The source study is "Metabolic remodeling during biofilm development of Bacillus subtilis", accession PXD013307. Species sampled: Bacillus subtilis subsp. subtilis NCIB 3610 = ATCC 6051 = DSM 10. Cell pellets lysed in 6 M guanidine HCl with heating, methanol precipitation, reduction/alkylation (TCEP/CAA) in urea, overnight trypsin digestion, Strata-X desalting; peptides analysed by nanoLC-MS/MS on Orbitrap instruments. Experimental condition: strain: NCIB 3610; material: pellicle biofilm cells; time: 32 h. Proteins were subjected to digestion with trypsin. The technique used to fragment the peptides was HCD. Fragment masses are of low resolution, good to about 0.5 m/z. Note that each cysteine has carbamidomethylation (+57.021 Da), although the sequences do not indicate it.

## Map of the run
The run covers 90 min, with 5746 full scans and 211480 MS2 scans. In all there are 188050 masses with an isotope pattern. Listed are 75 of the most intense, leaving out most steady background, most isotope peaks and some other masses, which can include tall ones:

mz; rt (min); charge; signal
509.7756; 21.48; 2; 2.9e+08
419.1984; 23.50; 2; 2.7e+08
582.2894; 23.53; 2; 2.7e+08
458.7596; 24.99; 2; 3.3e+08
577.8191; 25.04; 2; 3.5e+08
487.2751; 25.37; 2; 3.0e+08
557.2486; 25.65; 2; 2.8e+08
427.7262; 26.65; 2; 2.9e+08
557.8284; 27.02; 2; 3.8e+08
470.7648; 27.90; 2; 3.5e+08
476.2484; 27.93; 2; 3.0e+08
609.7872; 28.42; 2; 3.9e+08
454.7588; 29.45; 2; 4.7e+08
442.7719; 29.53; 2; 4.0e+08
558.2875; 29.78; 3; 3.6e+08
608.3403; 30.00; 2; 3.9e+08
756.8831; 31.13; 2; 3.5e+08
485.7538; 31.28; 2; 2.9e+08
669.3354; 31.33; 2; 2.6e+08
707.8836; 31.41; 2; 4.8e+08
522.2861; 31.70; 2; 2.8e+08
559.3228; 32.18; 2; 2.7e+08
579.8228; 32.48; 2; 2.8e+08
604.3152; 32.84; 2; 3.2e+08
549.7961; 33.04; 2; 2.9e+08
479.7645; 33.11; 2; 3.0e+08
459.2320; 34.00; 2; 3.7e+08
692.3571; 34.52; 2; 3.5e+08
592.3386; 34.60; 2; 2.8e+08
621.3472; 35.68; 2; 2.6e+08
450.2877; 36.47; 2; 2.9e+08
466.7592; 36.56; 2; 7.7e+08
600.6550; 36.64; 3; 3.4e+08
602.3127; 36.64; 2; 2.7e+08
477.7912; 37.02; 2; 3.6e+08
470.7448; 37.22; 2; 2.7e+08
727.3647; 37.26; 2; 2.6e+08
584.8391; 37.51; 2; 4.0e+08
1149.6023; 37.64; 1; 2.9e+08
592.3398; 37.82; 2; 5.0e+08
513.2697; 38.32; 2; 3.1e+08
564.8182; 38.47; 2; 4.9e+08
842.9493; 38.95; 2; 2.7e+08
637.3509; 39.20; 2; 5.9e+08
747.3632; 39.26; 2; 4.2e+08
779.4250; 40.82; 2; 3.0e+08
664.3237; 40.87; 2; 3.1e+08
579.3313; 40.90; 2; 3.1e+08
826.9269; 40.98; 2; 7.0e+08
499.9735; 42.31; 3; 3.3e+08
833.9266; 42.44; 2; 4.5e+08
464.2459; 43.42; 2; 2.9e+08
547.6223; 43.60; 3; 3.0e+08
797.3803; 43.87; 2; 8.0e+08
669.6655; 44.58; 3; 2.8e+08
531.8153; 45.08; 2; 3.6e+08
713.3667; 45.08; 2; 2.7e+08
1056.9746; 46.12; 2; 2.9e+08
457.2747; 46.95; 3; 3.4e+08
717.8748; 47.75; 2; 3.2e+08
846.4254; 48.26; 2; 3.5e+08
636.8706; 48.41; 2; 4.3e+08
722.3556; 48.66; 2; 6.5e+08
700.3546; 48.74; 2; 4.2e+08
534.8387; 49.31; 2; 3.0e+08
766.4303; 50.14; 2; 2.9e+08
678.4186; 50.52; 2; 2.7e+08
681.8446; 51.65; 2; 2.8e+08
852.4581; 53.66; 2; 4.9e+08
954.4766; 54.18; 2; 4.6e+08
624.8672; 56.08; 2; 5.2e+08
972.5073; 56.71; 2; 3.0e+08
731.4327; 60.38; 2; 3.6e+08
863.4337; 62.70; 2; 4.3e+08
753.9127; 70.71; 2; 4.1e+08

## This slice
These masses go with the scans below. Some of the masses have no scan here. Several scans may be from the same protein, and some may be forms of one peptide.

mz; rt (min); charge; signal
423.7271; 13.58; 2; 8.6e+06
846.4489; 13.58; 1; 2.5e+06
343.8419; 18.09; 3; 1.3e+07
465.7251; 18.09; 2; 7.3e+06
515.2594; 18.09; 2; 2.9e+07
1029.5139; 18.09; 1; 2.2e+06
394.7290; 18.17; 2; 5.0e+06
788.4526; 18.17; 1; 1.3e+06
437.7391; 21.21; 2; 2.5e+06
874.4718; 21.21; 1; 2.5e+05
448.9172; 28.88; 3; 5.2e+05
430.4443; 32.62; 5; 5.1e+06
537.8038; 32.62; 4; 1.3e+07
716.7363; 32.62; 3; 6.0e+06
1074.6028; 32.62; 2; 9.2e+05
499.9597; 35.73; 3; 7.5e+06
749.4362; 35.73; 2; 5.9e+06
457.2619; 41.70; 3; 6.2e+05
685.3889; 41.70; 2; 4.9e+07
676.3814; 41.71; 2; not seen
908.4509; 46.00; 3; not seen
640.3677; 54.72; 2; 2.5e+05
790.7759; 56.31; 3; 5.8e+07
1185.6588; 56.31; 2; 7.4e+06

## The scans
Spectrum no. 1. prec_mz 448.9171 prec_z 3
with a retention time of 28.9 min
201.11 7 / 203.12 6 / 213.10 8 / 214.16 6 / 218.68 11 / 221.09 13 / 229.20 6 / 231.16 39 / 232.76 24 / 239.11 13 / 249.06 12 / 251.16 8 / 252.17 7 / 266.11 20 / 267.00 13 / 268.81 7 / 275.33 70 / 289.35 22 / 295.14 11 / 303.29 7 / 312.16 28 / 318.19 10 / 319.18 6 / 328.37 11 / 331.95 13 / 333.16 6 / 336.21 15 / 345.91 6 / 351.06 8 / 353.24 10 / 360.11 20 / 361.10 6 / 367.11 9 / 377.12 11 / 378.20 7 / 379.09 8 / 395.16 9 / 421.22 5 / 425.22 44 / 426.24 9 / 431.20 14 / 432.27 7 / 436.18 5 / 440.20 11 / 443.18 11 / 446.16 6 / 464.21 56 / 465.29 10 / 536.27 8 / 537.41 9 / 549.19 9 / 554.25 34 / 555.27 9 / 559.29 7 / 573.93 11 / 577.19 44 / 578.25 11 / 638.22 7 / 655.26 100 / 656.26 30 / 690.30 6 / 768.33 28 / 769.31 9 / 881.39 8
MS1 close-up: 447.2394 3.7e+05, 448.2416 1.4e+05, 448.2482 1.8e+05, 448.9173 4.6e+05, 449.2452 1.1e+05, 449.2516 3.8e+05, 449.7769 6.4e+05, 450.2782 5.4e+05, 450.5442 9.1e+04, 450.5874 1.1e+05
Best candidate: PTHQIITELHR - 99%
Source protein: NADH dehydrogenase-like protein YjlD (yjlD, P80861)
Assigned peaks: 213.10 is y3²⁺ or y5-H2O³⁺, 232.76 is b4²⁺, 289.35 is b5²⁺, 295.14 is y2-NH3, 312.16 is y2, 318.19 is b3-H2O, 328.37 is y5²⁺, 336.21 is b3, 425.22 is y3, 426.24 is y3 isotope, 436.18 is a4, 443.18 is prec-H2O³⁺, 446.16 is b4-H2O, 464.21 is b4, 465.29 is b4 isotope, 536.27 is y4-H2O, 554.25 is y4, 555.27 is y4 isotope, 559.29 is b5-H2O, 573.93 is y9²⁺, 577.19 is b5, 578.25 is b5 isotope, 655.26 is y5, 656.26 is y5 isotope, 690.30 is b6, 768.33 is y6, 769.31 is y6 isotope, 881.39 is y7

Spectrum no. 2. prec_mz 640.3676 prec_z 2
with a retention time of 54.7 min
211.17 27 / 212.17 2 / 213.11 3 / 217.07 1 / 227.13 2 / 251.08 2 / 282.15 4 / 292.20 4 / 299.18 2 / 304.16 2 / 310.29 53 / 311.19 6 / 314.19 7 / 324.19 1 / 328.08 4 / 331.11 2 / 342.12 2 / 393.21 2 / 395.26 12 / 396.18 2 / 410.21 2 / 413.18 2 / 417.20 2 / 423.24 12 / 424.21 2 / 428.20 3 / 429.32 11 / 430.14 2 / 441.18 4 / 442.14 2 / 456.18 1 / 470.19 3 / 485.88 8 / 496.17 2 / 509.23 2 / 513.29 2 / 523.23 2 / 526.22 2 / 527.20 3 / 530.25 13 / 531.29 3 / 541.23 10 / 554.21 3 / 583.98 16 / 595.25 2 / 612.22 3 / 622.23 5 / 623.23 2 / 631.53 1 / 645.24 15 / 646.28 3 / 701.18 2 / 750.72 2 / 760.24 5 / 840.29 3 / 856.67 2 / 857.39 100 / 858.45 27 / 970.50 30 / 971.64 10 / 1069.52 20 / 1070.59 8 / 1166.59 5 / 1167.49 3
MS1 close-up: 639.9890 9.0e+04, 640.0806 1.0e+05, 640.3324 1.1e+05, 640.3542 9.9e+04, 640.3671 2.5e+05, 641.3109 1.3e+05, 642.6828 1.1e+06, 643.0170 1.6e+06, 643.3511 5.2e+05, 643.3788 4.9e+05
Best candidate: LPVLPDDLIER - 99%
Source protein: NADH dehydrogenase-like protein YjlD (yjlD, P80861)
Assigned peaks: 211.17 is b2, 282.15 is a3, 292.20 is b3-H2O, 304.16 is y2, 310.29 is b3, 314.19 is y5-H2O²⁺, 395.26 is a4, 417.20 is y3, 423.24 is b4, 424.21 is b4 isotope, 429.32 is y7²⁺, 485.88 is y8²⁺, 526.22 is y9-H2O²⁺, 530.25 is y4, 531.29 is y4 isotope, 583.98 is y10²⁺, 645.24 is y5, 646.28 is y5 isotope, 760.24 is y6, 840.29 is y7-NH3, 857.39 is y7, 858.45 is y7 isotope, 970.50 is y8, 971.64 is y8 isotope, 1069.52 is y9, 1070.59 is y9 isotope, 1166.59 is y10, 1167.49 is y10 isotope

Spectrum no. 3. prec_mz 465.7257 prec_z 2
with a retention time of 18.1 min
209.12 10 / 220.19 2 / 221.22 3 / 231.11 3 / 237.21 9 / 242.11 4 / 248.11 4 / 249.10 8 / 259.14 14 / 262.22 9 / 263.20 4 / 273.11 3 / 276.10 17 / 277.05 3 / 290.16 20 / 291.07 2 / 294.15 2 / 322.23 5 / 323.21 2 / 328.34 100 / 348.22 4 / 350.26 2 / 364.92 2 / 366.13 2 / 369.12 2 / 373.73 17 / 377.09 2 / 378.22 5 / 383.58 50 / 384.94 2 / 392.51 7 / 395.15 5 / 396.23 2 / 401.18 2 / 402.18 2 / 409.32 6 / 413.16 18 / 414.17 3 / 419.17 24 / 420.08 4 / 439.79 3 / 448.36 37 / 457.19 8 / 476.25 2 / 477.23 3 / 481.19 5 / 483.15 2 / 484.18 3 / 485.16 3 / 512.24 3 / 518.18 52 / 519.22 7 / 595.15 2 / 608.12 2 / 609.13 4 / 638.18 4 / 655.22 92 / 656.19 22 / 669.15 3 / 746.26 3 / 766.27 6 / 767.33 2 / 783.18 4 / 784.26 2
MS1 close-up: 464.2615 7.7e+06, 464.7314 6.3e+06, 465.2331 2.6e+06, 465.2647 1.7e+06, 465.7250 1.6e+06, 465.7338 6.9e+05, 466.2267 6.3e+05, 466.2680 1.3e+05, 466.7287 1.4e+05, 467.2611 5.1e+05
Best candidate: FQHVEDR - 99%
Source protein: NADH dehydrogenase-like protein YjlD (yjlD, P80861)
Assigned peaks: 248.11 is a2, 259.14 is b2-NH3, 273.11 is y2-NH3, 276.10 is b2, 290.16 is y2, 328.34 is y5²⁺, 395.15 is b3-H2O, 401.18 is y3-H2O, 413.16 is b3, 414.17 is b3 isotope, 419.17 is y3, 420.08 is y3 isotope, 512.24 is b4, 518.18 is y4, 519.22 is y4 isotope, 655.22 is y5, 656.19 is y5 isotope

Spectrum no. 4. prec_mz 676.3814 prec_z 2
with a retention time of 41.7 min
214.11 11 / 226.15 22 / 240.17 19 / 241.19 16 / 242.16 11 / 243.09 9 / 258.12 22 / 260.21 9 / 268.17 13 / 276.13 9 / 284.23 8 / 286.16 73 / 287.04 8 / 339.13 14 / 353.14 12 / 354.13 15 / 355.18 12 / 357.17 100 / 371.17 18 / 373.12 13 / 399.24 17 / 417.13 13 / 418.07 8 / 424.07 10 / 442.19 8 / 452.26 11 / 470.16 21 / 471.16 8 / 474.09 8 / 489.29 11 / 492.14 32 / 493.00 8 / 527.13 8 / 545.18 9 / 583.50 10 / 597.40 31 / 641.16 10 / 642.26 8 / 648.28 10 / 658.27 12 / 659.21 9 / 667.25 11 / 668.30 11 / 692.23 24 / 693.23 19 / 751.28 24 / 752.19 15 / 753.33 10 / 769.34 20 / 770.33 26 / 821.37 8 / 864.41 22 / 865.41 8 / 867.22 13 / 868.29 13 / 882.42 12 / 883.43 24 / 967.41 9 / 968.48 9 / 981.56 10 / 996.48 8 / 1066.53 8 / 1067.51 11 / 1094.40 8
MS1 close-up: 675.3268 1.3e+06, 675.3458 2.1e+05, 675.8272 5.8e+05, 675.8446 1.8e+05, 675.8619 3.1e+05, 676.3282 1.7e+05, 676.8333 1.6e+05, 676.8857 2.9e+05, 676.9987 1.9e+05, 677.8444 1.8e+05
Best candidate: no reliable match

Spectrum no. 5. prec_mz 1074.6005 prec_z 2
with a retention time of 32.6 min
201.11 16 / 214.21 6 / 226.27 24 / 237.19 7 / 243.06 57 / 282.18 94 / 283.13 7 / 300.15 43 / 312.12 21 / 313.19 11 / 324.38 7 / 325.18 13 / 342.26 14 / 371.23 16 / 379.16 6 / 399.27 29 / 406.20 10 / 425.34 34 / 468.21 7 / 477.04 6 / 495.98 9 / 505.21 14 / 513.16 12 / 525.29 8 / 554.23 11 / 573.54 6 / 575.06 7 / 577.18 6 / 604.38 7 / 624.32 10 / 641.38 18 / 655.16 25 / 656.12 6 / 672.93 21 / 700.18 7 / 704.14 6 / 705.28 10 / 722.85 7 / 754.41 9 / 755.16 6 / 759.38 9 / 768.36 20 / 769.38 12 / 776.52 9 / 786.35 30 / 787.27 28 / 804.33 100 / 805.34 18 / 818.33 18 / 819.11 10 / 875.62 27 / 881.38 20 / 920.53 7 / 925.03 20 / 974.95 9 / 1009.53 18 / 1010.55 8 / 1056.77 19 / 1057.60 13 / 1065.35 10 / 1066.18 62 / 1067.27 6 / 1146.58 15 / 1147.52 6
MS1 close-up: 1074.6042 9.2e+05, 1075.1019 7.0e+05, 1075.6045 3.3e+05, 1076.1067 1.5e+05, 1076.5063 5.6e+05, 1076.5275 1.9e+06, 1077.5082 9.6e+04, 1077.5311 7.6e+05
Against scan 1, the neutral mass is about 803.46 Da heavier. The peaks in common include that scan's y2, y3, y4, y5, y6 and y7.
Best candidate: VTVVNKYPTHQIITELHR - 99%
Source protein: NADH dehydrogenase-like protein YjlD (yjlD, P80861)
Assigned peaks: 201.11 is b2, 282.18 is b3-H2O, 300.15 is b3, 312.12 is y2, 371.23 is a4, 399.27 is b4, 425.34 is y3, 513.16 is b5, 554.23 is y4, 624.32 is b6-NH3, 641.38 is b6, 655.16 is y5, 656.12 is y5 isotope, 672.93 is y11²⁺, 754.41 is y12²⁺, 768.36 is y6, 769.38 is y6 isotope, 786.35 is b7-H2O, 804.33 is b7, 805.34 is b7 isotope, 818.33 is y13²⁺, 875.62 is y14²⁺, 881.38 is y7, 925.03 is y15²⁺, 1009.53 is y8, 1010.55 is y8 isotope, 1146.58 is y9, 1147.52 is y9 isotope

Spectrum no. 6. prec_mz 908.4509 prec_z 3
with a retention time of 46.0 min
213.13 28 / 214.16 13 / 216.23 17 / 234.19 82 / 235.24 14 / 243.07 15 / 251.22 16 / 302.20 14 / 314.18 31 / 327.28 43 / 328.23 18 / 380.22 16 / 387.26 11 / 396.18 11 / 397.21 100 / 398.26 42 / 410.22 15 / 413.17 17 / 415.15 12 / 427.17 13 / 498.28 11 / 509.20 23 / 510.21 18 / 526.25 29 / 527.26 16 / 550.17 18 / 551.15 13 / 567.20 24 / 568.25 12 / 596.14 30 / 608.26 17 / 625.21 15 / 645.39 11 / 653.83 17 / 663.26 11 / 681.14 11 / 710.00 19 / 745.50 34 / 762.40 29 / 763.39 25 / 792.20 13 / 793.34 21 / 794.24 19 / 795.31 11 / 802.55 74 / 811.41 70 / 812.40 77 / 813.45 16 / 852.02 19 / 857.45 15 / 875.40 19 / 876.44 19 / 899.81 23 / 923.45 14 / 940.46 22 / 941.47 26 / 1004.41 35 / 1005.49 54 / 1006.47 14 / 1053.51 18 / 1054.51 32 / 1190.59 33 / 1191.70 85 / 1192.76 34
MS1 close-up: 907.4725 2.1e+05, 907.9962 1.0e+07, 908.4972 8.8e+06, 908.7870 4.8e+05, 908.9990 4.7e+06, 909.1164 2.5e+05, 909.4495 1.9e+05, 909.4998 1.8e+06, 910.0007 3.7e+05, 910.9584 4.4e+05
Best candidate: none found

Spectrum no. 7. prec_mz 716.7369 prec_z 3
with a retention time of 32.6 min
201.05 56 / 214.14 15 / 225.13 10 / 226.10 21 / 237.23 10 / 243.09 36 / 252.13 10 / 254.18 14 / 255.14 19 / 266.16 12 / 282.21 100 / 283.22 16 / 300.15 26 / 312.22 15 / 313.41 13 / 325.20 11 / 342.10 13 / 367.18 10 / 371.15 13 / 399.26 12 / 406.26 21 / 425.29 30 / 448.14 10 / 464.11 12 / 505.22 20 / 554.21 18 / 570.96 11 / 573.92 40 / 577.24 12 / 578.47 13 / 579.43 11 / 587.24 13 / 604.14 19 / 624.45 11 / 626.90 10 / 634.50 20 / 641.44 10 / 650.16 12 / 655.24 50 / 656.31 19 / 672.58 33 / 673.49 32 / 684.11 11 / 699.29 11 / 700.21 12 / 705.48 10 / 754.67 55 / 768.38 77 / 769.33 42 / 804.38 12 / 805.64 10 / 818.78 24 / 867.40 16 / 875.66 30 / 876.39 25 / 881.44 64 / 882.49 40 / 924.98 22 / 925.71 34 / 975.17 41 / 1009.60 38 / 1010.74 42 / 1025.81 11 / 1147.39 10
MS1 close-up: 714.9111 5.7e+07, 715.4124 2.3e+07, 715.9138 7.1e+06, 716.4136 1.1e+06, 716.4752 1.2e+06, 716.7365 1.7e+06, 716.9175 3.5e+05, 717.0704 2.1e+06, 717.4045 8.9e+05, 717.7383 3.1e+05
The same neutral mass as scan 5, in a different charge state and at about the same time. Shared peaks include that scan's y5, y6, y7, y8, y11²⁺, y12²⁺, y14²⁺ and y15²⁺.
Best candidate: VTVVNKYPTHQIITELHR - 99%
Source protein: NADH dehydrogenase-like protein YjlD (yjlD, P80861)
Assigned peaks: 201.05 is b2, 300.15 is b3, 312.22 is y2, 399.26 is b4, 425.29 is y3, 505.22 is y8²⁺, 554.21 is y4, 573.92 is y9²⁺, 624.45 is y10²⁺, 634.50 is b11²⁺, 641.44 is b6, 655.24 is y5, 656.31 is y5 isotope, 672.58 is y11²⁺, 754.67 is y12²⁺, 768.38 is y6, 769.33 is y6 isotope, 804.38 is b7, 875.66 is y14²⁺, 881.44 is y7, 882.49 is y7 isotope, 924.98 is y15²⁺, 1009.60 is y8

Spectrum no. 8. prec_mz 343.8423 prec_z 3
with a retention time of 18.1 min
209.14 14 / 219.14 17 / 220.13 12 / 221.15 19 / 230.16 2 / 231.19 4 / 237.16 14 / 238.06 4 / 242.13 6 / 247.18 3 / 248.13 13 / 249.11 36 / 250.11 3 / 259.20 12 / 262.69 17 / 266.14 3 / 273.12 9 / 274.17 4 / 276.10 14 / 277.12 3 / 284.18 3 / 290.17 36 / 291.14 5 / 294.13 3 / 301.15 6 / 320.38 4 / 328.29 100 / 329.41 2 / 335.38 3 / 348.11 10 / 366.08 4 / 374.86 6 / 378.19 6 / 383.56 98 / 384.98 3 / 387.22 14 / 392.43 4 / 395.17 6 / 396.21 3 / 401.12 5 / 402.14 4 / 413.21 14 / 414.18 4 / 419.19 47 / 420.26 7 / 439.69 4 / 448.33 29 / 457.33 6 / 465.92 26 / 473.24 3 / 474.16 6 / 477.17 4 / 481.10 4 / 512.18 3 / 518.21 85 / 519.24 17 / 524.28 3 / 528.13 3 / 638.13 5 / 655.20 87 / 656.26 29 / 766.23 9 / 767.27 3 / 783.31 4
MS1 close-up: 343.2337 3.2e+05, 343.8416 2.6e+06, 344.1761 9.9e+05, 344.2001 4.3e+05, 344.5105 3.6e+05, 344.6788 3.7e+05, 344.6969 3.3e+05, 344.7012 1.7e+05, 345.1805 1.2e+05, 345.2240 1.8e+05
Against scan 3, the neutral mass is about 99.07 Da heavier. The two peak together, so the shorter may have broken off the longer in the ion source. The peaks in common include that scan's y2, y3, y4, y5 and y5²⁺. Moved by the same mass: scan 3's b3 to 512.18 (b4 here).
Best candidate: VFQHVEDR - 99%
Source protein: NADH dehydrogenase-like protein YjlD (yjlD, P80861)
Assigned peaks: 219.14 is a2 or y5³⁺, 247.18 is b2, 273.12 is y2-NH3, 290.17 is y2, 328.29 is y5²⁺, 401.12 is y3-H2O, 419.19 is y3, 420.26 is y3 isotope, 465.92 is y7²⁺, 512.18 is b4, 518.21 is y4, 519.24 is y4 isotope, 655.20 is y5, 656.26 is y5 isotope, 783.31 is y6

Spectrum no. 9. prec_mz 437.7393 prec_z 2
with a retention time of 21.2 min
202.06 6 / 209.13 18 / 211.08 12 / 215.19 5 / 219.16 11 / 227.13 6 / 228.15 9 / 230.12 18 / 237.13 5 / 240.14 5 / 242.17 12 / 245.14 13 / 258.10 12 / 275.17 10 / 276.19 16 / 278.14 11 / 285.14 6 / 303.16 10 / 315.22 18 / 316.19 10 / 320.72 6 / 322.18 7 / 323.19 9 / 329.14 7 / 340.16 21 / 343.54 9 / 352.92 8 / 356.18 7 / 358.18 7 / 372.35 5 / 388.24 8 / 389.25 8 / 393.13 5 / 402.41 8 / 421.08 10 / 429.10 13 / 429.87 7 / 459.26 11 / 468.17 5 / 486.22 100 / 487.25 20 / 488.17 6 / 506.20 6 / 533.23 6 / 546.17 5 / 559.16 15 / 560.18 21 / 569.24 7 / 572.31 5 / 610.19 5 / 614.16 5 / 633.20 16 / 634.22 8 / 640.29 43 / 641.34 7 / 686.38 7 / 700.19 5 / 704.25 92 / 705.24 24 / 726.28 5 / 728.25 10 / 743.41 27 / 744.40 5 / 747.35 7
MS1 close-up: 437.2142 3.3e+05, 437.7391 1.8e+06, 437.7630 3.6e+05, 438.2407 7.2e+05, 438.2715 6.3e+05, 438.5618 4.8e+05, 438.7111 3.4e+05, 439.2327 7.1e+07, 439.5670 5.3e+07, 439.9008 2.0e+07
Best candidate: AVAM(ox)PLEK - 99%
Source protein: NADH dehydrogenase-like protein YjlD (yjlD, P80861)
Assigned peaks: 242.17 is b3, 258.10 is y2-H2O, 276.19 is y2, 389.25 is y3 or b4, 402.41 is y7²⁺, 486.22 is y4, 487.25 is y4 isotope, 633.20 is y5, 634.22 is y5 isotope, 686.38 is y6-H2O, 704.25 is y6, 705.24 is y6 isotope, 728.25 is b7

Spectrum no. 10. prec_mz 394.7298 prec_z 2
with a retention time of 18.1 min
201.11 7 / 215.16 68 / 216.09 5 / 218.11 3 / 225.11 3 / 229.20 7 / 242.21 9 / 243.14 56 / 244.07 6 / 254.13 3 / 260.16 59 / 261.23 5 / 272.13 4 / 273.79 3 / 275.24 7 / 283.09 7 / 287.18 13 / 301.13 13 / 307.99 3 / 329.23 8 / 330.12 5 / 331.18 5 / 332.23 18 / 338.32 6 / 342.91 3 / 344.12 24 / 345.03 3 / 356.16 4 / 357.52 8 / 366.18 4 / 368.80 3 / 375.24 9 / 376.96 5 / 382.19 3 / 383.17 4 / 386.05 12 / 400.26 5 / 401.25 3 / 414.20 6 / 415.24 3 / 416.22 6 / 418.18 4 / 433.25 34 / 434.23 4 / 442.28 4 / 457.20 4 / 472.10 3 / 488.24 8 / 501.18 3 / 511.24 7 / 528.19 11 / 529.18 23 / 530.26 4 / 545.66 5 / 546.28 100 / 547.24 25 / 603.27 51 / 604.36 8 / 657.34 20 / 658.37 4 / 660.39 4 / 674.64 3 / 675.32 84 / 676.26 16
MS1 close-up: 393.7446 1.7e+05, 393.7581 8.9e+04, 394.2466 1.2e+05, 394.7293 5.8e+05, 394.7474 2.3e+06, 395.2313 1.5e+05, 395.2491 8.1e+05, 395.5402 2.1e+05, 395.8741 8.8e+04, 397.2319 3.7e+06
Best candidate: GKDIDLK - 85%
Source protein: NADH dehydrogenase-like protein YjlD (yjlD, P80861)
Assigned peaks: 242.21 is y2-H2O, 243.14 is y2-NH3, 260.16 is y2, 283.09 is b3-H2O, 301.13 is b3, 375.24 is y3, 414.20 is b4, 488.24 is y4, 511.24 is b5-H2O, 529.18 is b5, 530.26 is b5 isotope, 603.27 is y5, 604.36 is y5 isotope

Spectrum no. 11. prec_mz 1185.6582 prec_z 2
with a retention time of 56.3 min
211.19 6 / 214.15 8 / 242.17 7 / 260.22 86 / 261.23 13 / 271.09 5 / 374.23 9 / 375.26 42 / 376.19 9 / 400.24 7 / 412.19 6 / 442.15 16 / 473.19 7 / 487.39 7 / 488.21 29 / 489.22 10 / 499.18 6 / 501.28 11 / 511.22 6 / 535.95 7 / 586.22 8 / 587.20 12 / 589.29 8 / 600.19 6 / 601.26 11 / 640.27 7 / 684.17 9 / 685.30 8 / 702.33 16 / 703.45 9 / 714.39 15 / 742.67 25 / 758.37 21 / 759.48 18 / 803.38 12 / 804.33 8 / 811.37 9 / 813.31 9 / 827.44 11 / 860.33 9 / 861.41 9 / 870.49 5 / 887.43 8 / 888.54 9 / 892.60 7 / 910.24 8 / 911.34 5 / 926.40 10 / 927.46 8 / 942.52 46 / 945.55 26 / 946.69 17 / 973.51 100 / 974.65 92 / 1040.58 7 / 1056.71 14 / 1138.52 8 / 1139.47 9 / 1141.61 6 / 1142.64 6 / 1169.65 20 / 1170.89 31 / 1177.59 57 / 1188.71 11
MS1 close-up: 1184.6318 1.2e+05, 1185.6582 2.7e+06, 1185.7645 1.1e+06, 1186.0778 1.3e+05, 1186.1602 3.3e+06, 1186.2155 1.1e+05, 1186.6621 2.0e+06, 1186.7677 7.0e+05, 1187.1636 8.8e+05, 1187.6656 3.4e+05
Best candidate: RGVEFLTGLPVTNVEGNVIDLK - 99%
Source protein: NADH dehydrogenase-like protein YjlD (yjlD, P80861)
Assigned peaks: 214.15 is b2, 242.17 is y2-H2O, 260.22 is y2, 375.26 is y3, 376.19 is y3 isotope, 442.15 is b4, 488.21 is y4, 489.22 is y4 isotope, 587.20 is y5, 589.29 is b5, 601.26 is y11²⁺, 702.33 is b6, 703.45 is b6 isotope, 758.37 is y7, 803.38 is b7, 804.33 is b7 isotope, 860.33 is b8, 870.49 is y8-NH3, 887.43 is y8, 945.55 is a9, 973.51 is b9, 1141.61 is a11, 1169.65 is b11, 1177.59 is prec-NH3²⁺

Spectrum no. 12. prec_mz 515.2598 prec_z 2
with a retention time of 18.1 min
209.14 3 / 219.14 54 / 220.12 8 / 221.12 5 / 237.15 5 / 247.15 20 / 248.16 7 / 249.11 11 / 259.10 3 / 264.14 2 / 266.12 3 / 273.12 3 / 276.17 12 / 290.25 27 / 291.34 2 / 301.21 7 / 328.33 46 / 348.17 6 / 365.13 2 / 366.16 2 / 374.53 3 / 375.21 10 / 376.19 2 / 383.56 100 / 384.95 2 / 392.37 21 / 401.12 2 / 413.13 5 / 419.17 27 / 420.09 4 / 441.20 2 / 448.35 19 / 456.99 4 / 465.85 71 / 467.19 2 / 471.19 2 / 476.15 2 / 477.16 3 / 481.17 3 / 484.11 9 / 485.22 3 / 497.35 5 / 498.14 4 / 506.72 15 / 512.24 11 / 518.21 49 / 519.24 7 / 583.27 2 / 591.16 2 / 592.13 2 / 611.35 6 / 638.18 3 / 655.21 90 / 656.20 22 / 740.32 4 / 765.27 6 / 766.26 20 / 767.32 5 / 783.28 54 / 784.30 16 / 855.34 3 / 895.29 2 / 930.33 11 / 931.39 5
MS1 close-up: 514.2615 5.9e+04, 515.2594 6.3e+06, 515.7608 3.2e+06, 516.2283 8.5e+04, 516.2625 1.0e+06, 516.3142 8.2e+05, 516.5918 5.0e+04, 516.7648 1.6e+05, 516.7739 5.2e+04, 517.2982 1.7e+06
Same neutral mass as scan 8, at another charge and at about the same time. Shared peaks include scan 8's b4, y2, y3, y4, y5, y5²⁺, y6 and y7²⁺.
Best candidate: VFQHVEDR - 99%
Source protein: NADH dehydrogenase-like protein YjlD (yjlD, P80861)
Assigned peaks: 219.14 is a2, 247.15 is b2, 273.12 is y2-NH3, 290.25 is y2, 328.33 is y5²⁺, 375.21 is b3, 376.19 is b3 isotope, 392.37 is y6²⁺, 401.12 is y3-H2O, 419.17 is y3, 420.09 is y3 isotope, 465.85 is y7²⁺, 512.24 is b4, 518.21 is y4, 519.24 is y4 isotope, 583.27 is a5, 611.35 is b5, 638.18 is y5-NH3, 655.21 is y5, 656.20 is y5 isotope, 740.32 is b6, 765.27 is y6-H2O, 766.26 is y6-NH3, 767.32 is y6-NH3 isotope, 783.28 is y6, 784.30 is y6 isotope, 855.34 is b7, 930.33 is y7, 931.39 is y7 isotope

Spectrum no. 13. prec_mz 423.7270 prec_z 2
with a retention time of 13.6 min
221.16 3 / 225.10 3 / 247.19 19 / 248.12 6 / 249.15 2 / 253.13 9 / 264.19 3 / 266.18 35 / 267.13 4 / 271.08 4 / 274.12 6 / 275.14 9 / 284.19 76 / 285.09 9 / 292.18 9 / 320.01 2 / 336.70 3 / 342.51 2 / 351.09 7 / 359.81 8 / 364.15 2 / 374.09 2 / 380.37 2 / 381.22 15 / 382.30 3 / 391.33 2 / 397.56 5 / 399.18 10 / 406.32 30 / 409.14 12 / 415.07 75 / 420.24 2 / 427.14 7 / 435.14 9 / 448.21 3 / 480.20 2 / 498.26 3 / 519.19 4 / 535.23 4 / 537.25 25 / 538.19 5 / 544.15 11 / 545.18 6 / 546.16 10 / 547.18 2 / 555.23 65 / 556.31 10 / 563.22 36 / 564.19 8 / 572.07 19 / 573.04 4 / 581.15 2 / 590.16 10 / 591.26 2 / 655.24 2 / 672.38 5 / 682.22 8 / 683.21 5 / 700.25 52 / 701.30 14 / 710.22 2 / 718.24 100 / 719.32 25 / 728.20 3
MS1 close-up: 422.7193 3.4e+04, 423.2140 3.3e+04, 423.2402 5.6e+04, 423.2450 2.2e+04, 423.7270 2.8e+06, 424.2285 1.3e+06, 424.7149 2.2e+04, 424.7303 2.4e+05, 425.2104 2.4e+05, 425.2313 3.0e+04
Best candidate: KYGVDHK - 99%
Source protein: NADH dehydrogenase-like protein YjlD (yjlD, P80861)
Assigned peaks: 264.19 is a2, 266.18 is y2-H2O, 274.12 is b2-H2O, 275.14 is b2-NH3, 284.19 is y2, 292.18 is b2, 359.81 is y6²⁺, 381.22 is y3-H2O, 382.30 is y3-H2O isotope, 399.18 is y3, 415.07 is prec-H2O²⁺, 420.24 is a4, 448.21 is b4, 480.20 is y4-H2O, 498.26 is y4, 535.23 is a5, 537.25 is y5-H2O, 546.16 is b5-NH3, 547.18 is b5-NH3 isotope, 555.23 is y5, 556.31 is y5 isotope, 563.22 is b5, 564.19 is b5 isotope, 682.22 is b6-H2O, 700.25 is b6, 718.24 is y6, 719.32 is y6 isotope

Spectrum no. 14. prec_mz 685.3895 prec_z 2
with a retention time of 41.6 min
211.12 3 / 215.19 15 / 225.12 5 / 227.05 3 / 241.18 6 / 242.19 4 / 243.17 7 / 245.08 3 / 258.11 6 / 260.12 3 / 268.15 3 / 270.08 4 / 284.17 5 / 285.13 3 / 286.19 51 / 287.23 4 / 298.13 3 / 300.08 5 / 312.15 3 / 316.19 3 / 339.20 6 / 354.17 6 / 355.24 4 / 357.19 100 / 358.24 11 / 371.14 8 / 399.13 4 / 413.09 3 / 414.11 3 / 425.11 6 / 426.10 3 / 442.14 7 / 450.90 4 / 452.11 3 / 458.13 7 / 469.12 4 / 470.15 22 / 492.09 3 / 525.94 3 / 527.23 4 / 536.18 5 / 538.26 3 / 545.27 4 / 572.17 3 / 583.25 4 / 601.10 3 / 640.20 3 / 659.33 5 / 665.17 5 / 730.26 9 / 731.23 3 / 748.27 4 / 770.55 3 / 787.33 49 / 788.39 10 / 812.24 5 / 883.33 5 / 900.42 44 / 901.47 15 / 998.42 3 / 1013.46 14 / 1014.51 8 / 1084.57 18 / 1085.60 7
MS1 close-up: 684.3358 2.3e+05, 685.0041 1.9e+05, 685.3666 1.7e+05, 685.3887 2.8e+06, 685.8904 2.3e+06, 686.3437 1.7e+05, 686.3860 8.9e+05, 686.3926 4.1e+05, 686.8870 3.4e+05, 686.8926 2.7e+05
Best candidate: DAVAIIGANSTPLK - 99%
Source protein: NADH dehydrogenase-like protein YjlD (yjlD, P80861)
Assigned peaks: 243.17 is y2-NH3, 258.11 is a3, 260.12 is y2, 268.15 is b3-H2O, 286.19 is b3, 357.19 is y3, 358.24 is y3 isotope, 458.13 is y4, 470.15 is b5, 527.23 is y5-H2O, 545.27 is y5, 583.25 is b6, 640.20 is b7, 659.33 is y6, 730.26 is y7, 731.23 is y7 isotope, 787.33 is y8, 788.39 is y8 isotope, 900.42 is y9, 901.47 is y9 isotope, 1013.46 is b11 or y10, 1084.57 is y11, 1085.60 is y11 isotope

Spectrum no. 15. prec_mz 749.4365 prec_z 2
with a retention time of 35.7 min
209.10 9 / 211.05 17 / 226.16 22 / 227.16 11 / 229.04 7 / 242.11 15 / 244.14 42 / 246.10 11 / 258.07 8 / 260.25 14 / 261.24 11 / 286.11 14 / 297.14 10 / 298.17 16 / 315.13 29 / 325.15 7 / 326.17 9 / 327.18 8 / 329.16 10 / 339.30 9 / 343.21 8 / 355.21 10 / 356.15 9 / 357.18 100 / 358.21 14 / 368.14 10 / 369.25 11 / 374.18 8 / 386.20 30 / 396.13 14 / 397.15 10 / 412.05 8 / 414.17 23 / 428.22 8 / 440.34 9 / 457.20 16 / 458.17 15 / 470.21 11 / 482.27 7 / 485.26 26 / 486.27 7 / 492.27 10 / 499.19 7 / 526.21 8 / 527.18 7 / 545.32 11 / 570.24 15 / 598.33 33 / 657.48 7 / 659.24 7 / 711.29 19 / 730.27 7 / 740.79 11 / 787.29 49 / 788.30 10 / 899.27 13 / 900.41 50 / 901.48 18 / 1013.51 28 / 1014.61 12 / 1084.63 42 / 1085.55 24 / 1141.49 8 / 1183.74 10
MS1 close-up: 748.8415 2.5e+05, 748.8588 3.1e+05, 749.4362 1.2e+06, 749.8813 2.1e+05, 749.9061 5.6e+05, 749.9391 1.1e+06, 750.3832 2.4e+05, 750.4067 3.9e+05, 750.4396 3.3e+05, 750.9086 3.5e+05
Relative to scan 14, this peptide measures about 128.09 Da heavier. Recurring here: scan 14's y2, y3, y5, y6, y7, y8, y9 and y11. Shifted by that mass: scan 14's b3 to 414.17 (b4 here), b5 to 598.33 (b6 here), b6 to 711.29 (b7 here).
Best candidate: KDAVAIIGANSTPLK - 99%
Source protein: NADH dehydrogenase-like protein YjlD (yjlD, P80861)
Assigned peaks: 226.16 is b2-H2O, 242.11 is y2-H2O, 244.14 is b2, 260.25 is y2, 297.14 is b3-H2O, 298.17 is b3-NH3, 315.13 is b3, 357.18 is y3, 358.21 is y3 isotope, 386.20 is a4, 396.13 is b4-H2O, 414.17 is b4, 457.20 is a5, 485.26 is b5, 486.27 is b5 isotope, 545.32 is y5, 570.24 is a6, 598.33 is b6, 659.24 is y6, 711.29 is b7, 730.27 is y7, 787.29 is y8, 788.30 is y8 isotope, 900.41 is y9, 901.48 is y9 isotope, 1013.51 is y10, 1014.61 is y10 isotope, 1084.63 is y11, 1085.55 is y11 isotope, 1141.49 is b12, 1183.74 is y12

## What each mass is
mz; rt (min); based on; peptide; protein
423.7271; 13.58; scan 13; KYGVDHK; yjlD
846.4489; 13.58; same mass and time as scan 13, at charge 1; KYGVDHK; yjlD
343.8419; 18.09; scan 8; VFQHVEDR; yjlD
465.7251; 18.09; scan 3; FQHVEDR; yjlD
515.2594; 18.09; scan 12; VFQHVEDR; yjlD
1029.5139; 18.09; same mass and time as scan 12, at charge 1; VFQHVEDR; yjlD
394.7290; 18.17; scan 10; GKDIDLK; yjlD
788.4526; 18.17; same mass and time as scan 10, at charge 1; GKDIDLK; yjlD
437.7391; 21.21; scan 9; AVAM(ox)PLEK; yjlD
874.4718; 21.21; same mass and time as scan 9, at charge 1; AVAM(ox)PLEK; yjlD
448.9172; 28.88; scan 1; PTHQIITELHR; yjlD
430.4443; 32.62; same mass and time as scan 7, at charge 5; VTVVNKYPTHQIITELHR; yjlD
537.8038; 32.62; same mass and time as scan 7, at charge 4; VTVVNKYPTHQIITELHR; yjlD
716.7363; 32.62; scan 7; VTVVNKYPTHQIITELHR; yjlD
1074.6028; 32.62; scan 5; VTVVNKYPTHQIITELHR; yjlD
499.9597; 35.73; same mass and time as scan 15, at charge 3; KDAVAIIGANSTPLK; yjlD
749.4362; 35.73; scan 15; KDAVAIIGANSTPLK; yjlD
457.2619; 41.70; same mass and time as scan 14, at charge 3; DAVAIIGANSTPLK; yjlD
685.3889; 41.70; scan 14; DAVAIIGANSTPLK; yjlD
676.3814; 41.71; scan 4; unassigned; -
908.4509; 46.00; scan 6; unassigned; -
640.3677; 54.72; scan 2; LPVLPDDLIER; yjlD
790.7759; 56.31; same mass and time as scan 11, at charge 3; RGVEFLTGLPVTNVEGNVIDLK; yjlD
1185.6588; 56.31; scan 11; RGVEFLTGLPVTNVEGNVIDLK; yjlD

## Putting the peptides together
- Scans 1, 2, 3, 5, 7, 8, 9, 10, 11, 12, 13, 14 and 15: 11 peptides of NADH dehydrogenase-like protein YjlD (yjlD, P80861). These scans cover residues 32-49, 59-66, 70-76, 135-142, 183-189, 203-213, 221-242 and 351-365 of its 392 residues.